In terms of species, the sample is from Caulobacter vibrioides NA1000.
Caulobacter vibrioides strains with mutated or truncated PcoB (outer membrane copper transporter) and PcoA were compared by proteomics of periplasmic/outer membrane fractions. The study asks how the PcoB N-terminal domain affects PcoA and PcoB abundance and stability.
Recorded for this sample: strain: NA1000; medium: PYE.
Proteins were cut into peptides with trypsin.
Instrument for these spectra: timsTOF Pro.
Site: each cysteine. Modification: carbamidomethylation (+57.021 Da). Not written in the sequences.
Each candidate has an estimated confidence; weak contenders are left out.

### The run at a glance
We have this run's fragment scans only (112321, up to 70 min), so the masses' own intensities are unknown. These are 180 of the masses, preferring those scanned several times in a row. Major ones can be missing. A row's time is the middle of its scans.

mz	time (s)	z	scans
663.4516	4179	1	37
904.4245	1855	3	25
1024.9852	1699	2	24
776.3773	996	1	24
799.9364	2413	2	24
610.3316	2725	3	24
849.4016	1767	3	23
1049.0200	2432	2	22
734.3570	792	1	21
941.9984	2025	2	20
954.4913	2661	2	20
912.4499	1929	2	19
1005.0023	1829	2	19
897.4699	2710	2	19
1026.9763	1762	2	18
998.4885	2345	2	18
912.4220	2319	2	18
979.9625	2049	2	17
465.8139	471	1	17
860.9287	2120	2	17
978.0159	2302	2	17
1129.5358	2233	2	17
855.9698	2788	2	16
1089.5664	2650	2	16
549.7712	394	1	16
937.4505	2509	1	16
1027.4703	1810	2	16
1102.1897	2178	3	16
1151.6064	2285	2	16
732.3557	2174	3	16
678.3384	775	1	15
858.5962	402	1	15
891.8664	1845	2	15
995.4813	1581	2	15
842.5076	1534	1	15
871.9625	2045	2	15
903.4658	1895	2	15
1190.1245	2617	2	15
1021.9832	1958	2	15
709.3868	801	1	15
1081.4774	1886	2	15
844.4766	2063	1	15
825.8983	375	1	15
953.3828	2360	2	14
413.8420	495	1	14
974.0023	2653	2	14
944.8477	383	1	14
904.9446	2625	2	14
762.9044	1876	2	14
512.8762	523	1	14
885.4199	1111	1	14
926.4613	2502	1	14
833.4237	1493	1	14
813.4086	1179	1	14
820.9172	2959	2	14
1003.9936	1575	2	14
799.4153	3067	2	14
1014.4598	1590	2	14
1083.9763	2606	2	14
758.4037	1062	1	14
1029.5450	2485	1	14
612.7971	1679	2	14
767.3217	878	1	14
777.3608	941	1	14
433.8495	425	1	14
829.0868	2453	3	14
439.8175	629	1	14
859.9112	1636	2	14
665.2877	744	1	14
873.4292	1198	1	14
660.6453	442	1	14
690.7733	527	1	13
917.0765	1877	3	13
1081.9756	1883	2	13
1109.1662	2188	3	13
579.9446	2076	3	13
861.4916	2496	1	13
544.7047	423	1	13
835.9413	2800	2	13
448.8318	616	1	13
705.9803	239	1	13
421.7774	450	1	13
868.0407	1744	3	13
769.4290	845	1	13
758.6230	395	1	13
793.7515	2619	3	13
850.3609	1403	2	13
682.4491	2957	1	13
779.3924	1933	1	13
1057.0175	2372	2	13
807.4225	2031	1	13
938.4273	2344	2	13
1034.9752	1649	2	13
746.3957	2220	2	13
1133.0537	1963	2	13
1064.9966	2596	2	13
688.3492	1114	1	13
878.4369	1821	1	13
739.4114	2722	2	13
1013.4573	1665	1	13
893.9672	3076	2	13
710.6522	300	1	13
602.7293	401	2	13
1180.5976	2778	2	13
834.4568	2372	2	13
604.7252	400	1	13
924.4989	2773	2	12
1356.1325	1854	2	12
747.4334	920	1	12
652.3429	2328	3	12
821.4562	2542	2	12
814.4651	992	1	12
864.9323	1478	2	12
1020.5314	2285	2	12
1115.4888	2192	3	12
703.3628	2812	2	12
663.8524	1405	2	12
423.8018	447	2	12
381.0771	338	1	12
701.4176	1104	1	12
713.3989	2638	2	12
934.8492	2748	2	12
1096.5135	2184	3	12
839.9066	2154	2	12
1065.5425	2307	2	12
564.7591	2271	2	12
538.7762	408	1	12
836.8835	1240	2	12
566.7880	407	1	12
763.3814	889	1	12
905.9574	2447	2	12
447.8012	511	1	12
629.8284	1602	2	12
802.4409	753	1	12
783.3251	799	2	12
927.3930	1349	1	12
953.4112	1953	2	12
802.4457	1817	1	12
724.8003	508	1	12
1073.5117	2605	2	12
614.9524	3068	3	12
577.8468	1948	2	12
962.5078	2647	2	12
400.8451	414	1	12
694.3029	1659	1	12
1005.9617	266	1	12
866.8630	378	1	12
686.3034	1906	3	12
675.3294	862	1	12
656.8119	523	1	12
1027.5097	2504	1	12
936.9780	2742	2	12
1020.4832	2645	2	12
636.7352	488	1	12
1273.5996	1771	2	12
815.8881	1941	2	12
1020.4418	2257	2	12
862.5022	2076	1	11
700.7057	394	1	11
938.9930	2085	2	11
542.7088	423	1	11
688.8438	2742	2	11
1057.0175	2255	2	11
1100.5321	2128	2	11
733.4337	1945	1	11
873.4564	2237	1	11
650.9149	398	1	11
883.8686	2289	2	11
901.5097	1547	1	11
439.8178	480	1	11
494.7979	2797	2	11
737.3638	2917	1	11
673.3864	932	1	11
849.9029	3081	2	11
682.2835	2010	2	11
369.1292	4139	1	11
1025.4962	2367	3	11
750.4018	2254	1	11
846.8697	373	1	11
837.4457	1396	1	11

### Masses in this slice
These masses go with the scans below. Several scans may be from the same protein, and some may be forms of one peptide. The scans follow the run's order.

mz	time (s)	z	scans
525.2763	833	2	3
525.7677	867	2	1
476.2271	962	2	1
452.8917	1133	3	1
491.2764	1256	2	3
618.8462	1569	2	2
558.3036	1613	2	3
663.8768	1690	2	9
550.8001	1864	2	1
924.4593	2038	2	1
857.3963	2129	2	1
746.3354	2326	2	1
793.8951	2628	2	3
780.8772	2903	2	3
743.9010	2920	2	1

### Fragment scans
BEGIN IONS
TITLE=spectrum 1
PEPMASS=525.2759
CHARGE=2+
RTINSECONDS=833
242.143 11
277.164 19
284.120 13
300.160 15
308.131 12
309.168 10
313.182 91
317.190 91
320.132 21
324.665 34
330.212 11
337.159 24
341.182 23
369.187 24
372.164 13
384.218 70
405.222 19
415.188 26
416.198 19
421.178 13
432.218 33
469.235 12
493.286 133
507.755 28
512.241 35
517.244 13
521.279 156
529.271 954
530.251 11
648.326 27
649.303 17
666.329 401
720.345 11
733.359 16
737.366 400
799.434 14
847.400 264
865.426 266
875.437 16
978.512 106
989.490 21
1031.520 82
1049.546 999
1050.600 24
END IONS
Labelled peaks: 317.190 y3; 432.218 y4; 529.271 y5; 666.329 y6; 737.366 y7; 369.187 y7 2+; 865.426 y8; 978.512 y9; 313.182 b3; 384.218 b4; 521.279 b5; 733.359 b7; 875.437 b9; 415.188 y4-NH3; 512.241 y5-NH3; 648.326 y6-H2O; 649.303 y6-NH3; 324.665 y6-H2O 2+; 720.345 y7-NH3; 493.286 a5; 1049.546 prec; 337.159 int(QAH); 421.178 int(AHPD)
Peptide: ALQAHPDAAR, probability 0.99
Protein: Oligoendopeptidase F (CCNA_03422, A0A0H3CEW3)

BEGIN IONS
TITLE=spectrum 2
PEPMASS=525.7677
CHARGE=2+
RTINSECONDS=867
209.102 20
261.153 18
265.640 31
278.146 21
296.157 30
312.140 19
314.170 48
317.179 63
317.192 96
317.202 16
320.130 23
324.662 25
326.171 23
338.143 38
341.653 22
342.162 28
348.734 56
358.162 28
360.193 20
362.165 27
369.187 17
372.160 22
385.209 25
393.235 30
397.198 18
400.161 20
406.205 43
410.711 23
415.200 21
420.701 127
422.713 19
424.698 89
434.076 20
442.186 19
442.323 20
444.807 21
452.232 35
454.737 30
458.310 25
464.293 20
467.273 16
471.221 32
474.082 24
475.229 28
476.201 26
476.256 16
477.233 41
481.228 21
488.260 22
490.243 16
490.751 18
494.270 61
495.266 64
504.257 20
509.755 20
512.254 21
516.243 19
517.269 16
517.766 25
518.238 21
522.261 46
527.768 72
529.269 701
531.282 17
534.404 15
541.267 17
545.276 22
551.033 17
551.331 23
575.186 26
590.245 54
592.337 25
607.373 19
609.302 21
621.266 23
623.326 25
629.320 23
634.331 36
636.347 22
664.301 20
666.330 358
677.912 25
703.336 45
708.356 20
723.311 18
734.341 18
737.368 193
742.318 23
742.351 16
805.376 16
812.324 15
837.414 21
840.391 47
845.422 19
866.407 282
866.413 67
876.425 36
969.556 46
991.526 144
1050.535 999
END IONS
Labelled peaks: 317.192 y3; 529.269 y5; 666.330 y6; 737.368 y7; 369.187 y7 2+; 866.413 y8; 490.243 y9 2+; 314.170 b3; 385.209 b4; 522.261 b5; 734.341 b7; 805.376 b8; 876.425 b9; 415.200 y4-NH3; 512.254 y5-NH3; 324.662 y6-H2O 2+; 424.698 y8-H2O 2+; 296.157 b3-H2O; 504.257 b5-H2O; 494.270 a5; 1050.535 prec; 338.143 int(EAH)
Peptide: ALEAHPDAAR, probability 0.99
Protein: Oligoendopeptidase F (CCNA_03422, A0A0H3CEW3) (or a close relative)

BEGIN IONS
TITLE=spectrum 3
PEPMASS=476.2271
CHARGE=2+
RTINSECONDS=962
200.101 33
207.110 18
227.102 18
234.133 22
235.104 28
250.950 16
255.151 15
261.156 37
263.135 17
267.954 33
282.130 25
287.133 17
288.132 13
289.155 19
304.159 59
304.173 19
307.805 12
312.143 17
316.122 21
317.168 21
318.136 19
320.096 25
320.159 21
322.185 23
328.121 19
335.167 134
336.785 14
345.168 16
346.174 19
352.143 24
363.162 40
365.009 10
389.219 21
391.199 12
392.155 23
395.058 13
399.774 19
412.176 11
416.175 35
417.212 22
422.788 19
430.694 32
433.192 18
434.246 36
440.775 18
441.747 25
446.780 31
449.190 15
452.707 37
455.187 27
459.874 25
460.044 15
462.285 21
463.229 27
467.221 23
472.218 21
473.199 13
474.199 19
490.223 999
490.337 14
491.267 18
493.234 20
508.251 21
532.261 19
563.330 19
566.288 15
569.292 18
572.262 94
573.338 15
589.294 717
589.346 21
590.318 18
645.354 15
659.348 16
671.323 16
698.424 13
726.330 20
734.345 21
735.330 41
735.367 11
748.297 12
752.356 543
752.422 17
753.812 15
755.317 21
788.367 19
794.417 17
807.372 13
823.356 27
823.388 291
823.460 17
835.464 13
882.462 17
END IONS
Labelled peaks: 304.159 y2; 490.223 y4; 589.294 y5; 752.356 y6; 823.388 y7; 200.101 b3; 363.162 b4; 287.133 y2-NH3; 416.175 y3-NH3; 472.218 y4-H2O; 473.199 y4-NH3; 572.262 y5-NH3; 734.345 y6-H2O; 735.330 y6-NH3; 335.167 a4; 467.221 prec-H2O 2+; 207.110 int(AY-CO); 235.104 int(AY); 263.135 int(YV); 320.159 int(YVG)
Peptide: GAAYVGEER, probability 0.99
Protein: PilF-related tetratricopeptide repeat protein (CCNA_02111, A0A0H3C9T5)

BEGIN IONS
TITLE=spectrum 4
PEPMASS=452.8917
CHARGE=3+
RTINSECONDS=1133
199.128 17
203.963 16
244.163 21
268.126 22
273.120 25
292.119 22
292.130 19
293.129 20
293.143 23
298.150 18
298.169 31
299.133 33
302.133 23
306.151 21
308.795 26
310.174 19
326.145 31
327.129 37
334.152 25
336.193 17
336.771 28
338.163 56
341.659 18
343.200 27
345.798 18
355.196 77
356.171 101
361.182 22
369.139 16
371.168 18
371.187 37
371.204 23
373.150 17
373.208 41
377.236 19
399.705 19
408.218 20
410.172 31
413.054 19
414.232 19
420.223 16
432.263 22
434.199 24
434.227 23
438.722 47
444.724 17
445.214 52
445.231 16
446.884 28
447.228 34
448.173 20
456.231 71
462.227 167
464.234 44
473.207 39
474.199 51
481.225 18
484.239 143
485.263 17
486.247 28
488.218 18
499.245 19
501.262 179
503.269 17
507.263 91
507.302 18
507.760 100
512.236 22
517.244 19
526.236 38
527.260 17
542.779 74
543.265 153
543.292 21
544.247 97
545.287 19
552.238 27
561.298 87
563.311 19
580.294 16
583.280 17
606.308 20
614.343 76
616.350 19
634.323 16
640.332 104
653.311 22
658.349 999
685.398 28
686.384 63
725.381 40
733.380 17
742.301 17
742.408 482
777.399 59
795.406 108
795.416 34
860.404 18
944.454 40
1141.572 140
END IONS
Labelled peaks: 361.182 y3; 462.227 y4; 561.298 y5; 658.349 y6; 795.406 y7; 507.263 y9 2+; 542.779 y10 2+; 1141.572 y11; 273.120 b3; 543.292 y5-H2O; 640.332 y6-H2O; 777.399 y7-H2O; 326.145 b4-H2O; 327.129 b4-NH3; 473.207 b5-H2O; 474.199 b5-NH3; 544.247 b6-H2O; 446.884 prec-H2O 3+; 356.171 int(FAH); 484.239 int(PVTAD); 507.760 y9 2+ isotope
Peptide: QSGAFAHPVTADR, probability 0.99
Protein: Oligoendopeptidase F (CCNA_03422, A0A0H3CEW3)

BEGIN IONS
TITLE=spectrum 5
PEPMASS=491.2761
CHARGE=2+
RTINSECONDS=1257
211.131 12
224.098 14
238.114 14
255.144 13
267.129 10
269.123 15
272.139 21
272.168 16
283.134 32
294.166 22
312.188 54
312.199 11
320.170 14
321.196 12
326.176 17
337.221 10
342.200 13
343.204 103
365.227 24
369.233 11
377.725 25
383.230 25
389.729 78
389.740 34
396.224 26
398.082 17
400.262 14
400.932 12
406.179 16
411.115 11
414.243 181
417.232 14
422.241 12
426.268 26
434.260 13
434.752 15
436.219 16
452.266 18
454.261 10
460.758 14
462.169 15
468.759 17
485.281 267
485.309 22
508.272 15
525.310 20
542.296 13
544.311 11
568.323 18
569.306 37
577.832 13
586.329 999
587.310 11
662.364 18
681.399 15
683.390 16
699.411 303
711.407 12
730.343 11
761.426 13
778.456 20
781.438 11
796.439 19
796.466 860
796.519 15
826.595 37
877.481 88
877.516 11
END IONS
Labelled peaks: 272.168 y2; 343.204 y3; 414.243 y4; 485.281 y5; 586.329 y6; 699.411 y7; 796.466 y8; 434.260 y9 2+; 396.224 b4; 326.176 y3-NH3; 568.323 y6-H2O; 569.306 y6-NH3; 681.399 y7-H2O; 778.456 y8-H2O; 389.729 y8-H2O 2+; 255.144 a3; 312.188 int(PLT); 383.230 int(APLT); 454.261 int(PLTAA)
Peptide: NAPLTAAAPR, probability 0.99
Protein: Oligoendopeptidase F (CCNA_03422, A0A0H3CEW3)

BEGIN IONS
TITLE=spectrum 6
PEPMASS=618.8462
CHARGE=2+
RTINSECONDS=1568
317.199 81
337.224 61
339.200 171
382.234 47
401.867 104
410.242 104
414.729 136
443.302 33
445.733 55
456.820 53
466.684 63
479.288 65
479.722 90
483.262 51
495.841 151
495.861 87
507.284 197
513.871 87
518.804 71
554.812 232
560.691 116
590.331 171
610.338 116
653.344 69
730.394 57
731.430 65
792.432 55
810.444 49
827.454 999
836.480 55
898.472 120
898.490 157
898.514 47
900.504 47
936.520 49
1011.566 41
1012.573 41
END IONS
Labelled peaks: 317.199 y3; 730.394 y6; 827.454 y7; 898.490 y8; 1011.566 y9; 554.812 y10 2+; 590.331 y11 2+; 339.200 b4; 410.242 b5; 507.284 b6; 610.338 prec-NH3 2+; 1012.573 y9 isotope
Peptide: GAPLAPIYHAAR, probability 0.99
Protein: Anhydro-N-acetylmuramic acid kinase (anmK, Q9A757)

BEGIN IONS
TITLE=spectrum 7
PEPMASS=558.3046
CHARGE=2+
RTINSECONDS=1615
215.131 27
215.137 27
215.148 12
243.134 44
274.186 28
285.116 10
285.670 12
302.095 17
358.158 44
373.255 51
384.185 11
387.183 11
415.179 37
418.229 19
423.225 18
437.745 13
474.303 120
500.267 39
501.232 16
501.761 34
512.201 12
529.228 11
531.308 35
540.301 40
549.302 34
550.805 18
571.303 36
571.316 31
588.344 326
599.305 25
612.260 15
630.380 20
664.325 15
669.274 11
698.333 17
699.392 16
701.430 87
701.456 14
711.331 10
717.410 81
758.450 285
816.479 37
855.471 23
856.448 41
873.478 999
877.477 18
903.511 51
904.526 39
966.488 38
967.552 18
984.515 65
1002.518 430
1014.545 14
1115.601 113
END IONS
Labelled peaks: 274.186 y2; 373.255 y3; 474.303 y4; 588.344 y5; 701.430 y6; 758.450 y7; 873.478 y8; 1002.518 y9; 501.761 y9 2+; 243.134 b2; 358.158 b3; 415.179 b4; 571.316 y5-NH3; 285.670 y5-H2O 2+; 855.471 y8-H2O; 856.448 y8-NH3; 984.515 y9-H2O; 215.137 a2; 549.302 prec-H2O 2+; 1115.601 prec
Peptide: IEDGLNTVVR, probability 0.99
Protein: Oligoendopeptidase F (CCNA_03422, A0A0H3CEW3)

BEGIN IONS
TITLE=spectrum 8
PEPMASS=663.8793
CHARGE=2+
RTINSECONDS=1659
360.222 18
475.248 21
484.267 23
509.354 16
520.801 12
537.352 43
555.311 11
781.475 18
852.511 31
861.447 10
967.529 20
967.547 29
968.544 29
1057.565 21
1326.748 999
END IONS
Labelled peaks: 360.222 y4; 475.248 y5; 861.447 y9; 1057.565 y11; 537.352 b5; 781.475 b7; 852.511 b8; 967.529 b9; 484.267 b9 2+; 555.311 b11 2+; 509.354 a5; 1326.748 prec
Peptide: IRPVAPFADAAAK, probability 0.99
Protein: Methyltransferase (CCNA_02199, A0A0H3C9T1)

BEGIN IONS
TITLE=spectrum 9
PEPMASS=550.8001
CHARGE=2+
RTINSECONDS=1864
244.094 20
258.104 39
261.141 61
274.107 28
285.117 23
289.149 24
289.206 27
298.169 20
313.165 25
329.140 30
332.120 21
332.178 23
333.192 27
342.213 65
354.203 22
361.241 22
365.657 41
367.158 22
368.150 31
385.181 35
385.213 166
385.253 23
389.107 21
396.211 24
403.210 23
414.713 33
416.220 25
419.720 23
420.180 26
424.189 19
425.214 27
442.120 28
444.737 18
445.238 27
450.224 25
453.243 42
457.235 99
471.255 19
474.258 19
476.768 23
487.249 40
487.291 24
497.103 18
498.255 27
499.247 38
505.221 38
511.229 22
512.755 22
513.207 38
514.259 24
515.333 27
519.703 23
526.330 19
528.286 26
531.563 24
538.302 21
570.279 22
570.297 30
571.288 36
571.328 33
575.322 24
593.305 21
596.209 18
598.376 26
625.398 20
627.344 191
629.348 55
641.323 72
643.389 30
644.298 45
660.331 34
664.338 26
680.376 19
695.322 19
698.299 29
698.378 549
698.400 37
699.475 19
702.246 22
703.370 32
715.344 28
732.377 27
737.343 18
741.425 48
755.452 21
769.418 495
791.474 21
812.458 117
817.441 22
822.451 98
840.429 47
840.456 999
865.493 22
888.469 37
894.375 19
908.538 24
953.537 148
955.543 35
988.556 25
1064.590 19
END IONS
Labelled peaks: 261.141 y2; 332.178 y3; 474.258 y5; 342.213 b4; 457.235 b5; 514.259 b6; 627.344 b7; 698.378 b8; 769.418 b9; 385.213 b9 2+; 840.456 b10; 953.537 b11; 680.376 b8-H2O; 822.451 b10-H2O; 741.425 a9; 812.458 a10; 244.094 int(ADG)
Peptide: KAAADGLAAALE, probability 0.99
Protein: Oligoendopeptidase F (CCNA_03422, A0A0H3CEW3)

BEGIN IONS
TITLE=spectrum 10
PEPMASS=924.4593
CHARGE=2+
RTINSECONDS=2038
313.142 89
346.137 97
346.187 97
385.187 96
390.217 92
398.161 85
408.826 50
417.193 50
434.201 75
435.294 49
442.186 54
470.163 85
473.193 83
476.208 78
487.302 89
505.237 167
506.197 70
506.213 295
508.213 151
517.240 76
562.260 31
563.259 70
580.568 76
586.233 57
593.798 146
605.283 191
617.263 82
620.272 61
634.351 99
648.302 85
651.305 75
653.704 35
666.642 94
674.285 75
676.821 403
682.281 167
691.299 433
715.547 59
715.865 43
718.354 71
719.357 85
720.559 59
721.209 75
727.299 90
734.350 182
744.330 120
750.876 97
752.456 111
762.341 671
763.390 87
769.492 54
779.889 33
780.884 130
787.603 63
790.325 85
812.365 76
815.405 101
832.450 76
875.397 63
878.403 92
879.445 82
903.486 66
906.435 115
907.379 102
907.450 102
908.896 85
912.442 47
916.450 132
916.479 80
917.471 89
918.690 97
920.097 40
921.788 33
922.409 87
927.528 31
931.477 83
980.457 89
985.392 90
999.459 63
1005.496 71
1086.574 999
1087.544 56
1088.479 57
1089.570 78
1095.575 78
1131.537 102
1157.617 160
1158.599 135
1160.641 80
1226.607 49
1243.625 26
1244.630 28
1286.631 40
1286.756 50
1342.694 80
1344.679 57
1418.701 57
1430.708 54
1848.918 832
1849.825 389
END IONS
Labelled peaks: 346.187 y4; 506.213 y5; 605.283 y6; 718.354 y7; 1086.574 y11; 1157.617 y12; 1286.631 y13; 1430.708 y15; 715.865 y15 2+; 779.889 y16 2+; 815.405 y17 2+; 505.237 b5; 562.260 b6; 691.299 b7; 762.341 b8; 1243.625 b13; 1342.694 b14; 674.285 b7-NH3; 744.330 b8-H2O; 999.459 b11-H2O; 1226.607 b13-NH3; 734.350 a8; 434.201 int(FAQS); 1244.630 b13 isotope
Peptide: AFAQSGEAPSALIVCGGGR, probability 0.99
Protein: Anhydro-N-acetylmuramic acid kinase (anmK, Q9A757)

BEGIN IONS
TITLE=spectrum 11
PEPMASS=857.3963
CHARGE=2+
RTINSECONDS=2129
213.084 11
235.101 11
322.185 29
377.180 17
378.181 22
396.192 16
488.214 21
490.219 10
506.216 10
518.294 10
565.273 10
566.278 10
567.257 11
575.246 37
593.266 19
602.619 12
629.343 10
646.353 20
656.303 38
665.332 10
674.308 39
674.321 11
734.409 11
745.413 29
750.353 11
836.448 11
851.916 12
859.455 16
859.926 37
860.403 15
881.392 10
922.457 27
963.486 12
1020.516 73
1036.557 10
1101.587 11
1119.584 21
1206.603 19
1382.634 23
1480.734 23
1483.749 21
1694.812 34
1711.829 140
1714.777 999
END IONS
Labelled peaks: -
Peptide: unknown

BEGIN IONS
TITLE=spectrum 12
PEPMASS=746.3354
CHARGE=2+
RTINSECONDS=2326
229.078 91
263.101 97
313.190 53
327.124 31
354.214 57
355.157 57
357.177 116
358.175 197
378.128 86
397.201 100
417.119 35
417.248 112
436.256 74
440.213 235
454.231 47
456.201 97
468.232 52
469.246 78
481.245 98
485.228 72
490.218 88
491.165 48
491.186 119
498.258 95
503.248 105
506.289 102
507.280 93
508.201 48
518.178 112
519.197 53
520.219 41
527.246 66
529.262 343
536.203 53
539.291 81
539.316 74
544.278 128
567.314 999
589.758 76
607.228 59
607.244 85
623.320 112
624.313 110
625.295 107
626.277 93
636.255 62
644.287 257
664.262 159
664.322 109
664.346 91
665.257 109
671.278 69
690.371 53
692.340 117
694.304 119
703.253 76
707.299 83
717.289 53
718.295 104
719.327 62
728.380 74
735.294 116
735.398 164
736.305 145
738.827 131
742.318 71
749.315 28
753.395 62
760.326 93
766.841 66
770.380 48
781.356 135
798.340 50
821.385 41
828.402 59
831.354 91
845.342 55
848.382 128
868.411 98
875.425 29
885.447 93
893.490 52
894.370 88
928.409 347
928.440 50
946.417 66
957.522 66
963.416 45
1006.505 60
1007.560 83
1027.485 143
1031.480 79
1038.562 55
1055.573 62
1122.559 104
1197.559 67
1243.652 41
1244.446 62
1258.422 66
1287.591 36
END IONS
Labelled peaks: 529.262 y5; 644.287 y6; 828.402 y8; 885.447 y9; 1027.485 y11; 536.203 b5; 607.228 b6; 664.262 b7; 735.294 b8; 848.382 b9; 963.416 b10; 1287.591 b13; 626.277 y6-H2O; 868.411 y9-NH3; 518.178 b5-H2O; 717.289 b8-H2O; 508.201 a5; 707.299 a8
Peptide: SDFDAAGAIDPNLGE, probability 0.99
Protein: PilF-related tetratricopeptide repeat protein (CCNA_02111, A0A0H3C9T5)

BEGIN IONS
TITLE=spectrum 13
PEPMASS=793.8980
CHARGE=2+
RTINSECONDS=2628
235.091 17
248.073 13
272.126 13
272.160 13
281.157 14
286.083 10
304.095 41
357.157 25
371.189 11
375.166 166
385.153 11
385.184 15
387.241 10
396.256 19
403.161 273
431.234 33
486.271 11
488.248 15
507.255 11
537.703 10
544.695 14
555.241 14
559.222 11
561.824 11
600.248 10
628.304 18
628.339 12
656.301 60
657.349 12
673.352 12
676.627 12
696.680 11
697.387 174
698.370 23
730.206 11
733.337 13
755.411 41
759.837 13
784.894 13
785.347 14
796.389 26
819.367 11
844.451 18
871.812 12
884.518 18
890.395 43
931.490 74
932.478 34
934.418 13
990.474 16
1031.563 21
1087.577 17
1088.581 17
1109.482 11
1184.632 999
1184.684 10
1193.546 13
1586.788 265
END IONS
Labelled peaks: -
Peptide: unassigned

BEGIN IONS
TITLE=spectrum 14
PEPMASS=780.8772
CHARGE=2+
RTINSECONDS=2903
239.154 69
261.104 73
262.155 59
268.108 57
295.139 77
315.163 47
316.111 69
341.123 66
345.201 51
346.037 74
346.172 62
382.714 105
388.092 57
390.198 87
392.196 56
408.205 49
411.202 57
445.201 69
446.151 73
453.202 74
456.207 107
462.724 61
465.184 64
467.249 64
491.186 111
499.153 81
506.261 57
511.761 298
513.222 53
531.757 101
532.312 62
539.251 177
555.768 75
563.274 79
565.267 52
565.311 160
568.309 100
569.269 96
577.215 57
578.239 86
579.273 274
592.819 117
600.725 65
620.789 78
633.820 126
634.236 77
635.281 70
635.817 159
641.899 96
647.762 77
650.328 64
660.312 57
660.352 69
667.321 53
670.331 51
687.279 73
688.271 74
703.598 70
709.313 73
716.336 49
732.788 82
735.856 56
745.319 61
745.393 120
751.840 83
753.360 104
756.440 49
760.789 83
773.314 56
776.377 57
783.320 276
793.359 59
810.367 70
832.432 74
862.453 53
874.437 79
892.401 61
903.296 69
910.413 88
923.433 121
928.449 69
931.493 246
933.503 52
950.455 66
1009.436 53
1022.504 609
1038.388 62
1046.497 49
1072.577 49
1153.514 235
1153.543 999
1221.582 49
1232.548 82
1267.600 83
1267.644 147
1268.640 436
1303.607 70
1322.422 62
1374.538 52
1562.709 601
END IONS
Labelled peaks: 408.205 y3; 539.251 y4; 565.311 b6; 923.433 b9; 1022.504 b10; 511.761 b10 2+; 1153.543 b11; 633.820 b12 2+; 390.198 y3-H2O; 745.393 b8-H2O; 392.196 int(MLF)
Peptide: LGIHGSPTCVMLFE, probability 0.70
Protein: 3-methylmercaptopropionyl-CoA dehydrogenase (CCNA_03504, A0A0H3CCF5), if the peptide is right

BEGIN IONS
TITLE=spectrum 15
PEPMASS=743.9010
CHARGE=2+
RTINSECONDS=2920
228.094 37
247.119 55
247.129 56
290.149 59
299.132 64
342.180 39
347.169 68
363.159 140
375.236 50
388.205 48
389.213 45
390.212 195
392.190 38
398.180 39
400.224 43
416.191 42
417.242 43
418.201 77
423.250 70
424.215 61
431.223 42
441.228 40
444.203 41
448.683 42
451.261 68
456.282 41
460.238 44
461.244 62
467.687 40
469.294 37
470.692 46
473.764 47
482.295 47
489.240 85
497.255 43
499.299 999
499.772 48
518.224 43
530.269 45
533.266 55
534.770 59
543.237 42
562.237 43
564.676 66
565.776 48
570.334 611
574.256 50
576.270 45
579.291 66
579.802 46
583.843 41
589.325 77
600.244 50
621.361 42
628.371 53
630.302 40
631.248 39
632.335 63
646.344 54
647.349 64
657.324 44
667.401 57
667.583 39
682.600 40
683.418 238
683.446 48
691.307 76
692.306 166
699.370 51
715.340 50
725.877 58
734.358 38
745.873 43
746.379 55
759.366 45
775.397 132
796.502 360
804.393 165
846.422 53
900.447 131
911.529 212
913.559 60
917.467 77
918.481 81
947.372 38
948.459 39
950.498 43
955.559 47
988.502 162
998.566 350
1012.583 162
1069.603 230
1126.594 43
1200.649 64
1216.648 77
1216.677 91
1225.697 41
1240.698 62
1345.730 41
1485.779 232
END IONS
Labelled peaks: 499.299 y4; 570.334 y5; 683.418 y6; 796.502 y7; 911.529 y8; 998.566 y9; 1069.603 y10; 1216.677 y11; 418.201 b5; 489.240 b6; 576.270 b7; 691.307 b8; 804.393 b9; 917.467 b10; 988.502 b11; 699.370 y14-H2O 2+; 390.212 a5; 290.149 int(AFA); 347.169 int(AGAF)
Peptide: AAGAFASDILAPLNR, probability 0.99
Protein: 3-methylmercaptopropionyl-CoA dehydrogenase (CCNA_03504, A0A0H3CCF5)

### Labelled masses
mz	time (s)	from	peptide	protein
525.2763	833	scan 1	ALQAHPDAAR	Oligoendopeptidase F (A0A0H3CEW3)
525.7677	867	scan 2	ALEAHPDAAR	Oligoendopeptidase F (A0A0H3CEW3) (or a close relative)
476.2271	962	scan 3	GAAYVGEER	PilF-related tetratricopeptide repeat protein (A0A0H3C9T5)
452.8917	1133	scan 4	QSGAFAHPVTADR	Oligoendopeptidase F (A0A0H3CEW3)
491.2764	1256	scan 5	NAPLTAAAPR	Oligoendopeptidase F (A0A0H3CEW3)
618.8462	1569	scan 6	GAPLAPIYHAAR	anmK
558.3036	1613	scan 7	IEDGLNTVVR	Oligoendopeptidase F (A0A0H3CEW3)
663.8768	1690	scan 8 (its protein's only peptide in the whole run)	IRPVAPFADAAAK	Methyltransferase (A0A0H3C9T1) (rests on one peptide)
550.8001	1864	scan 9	KAAADGLAAALE	Oligoendopeptidase F (A0A0H3CEW3)
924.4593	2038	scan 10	AFAQSGEAPSALIVCGGGR	anmK
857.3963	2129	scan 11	not assigned	-
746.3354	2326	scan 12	SDFDAAGAIDPNLGE	PilF-related tetratricopeptide repeat protein (A0A0H3C9T5)
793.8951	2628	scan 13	not assigned	-
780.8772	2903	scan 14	LGIHGSPTCVMLFE (uncertain)	3-methylmercaptopropionyl-CoA dehydrogenase (A0A0H3CCF5), if the peptide is right
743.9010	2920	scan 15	AAGAFASDILAPLNR	3-methylmercaptopropionyl-CoA dehydrogenase (A0A0H3CCF5)

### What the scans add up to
- Scans 1, 2, 4, 5, 7 and 9: 6 peptides of Oligoendopeptidase F (CCNA_03422, A0A0H3CEW3). These scans cover residues 132-141, 213-224, 305-314, 358-370 and 448-457 of its 596 residues. 1 of the peptides could also come from a close relative.
- Scans 3 and 12: 2 peptides of PilF-related tetratricopeptide repeat protein (CCNA_02111, A0A0H3C9T5). These scans cover residues 88-102 and 108-116 of its 184 residues.
- Scans 6 and 10: 2 peptides of Anhydro-N-acetylmuramic acid kinase (anmK, Q9A757). These scans cover residues 150-161 and 282-300 of its 371 residues.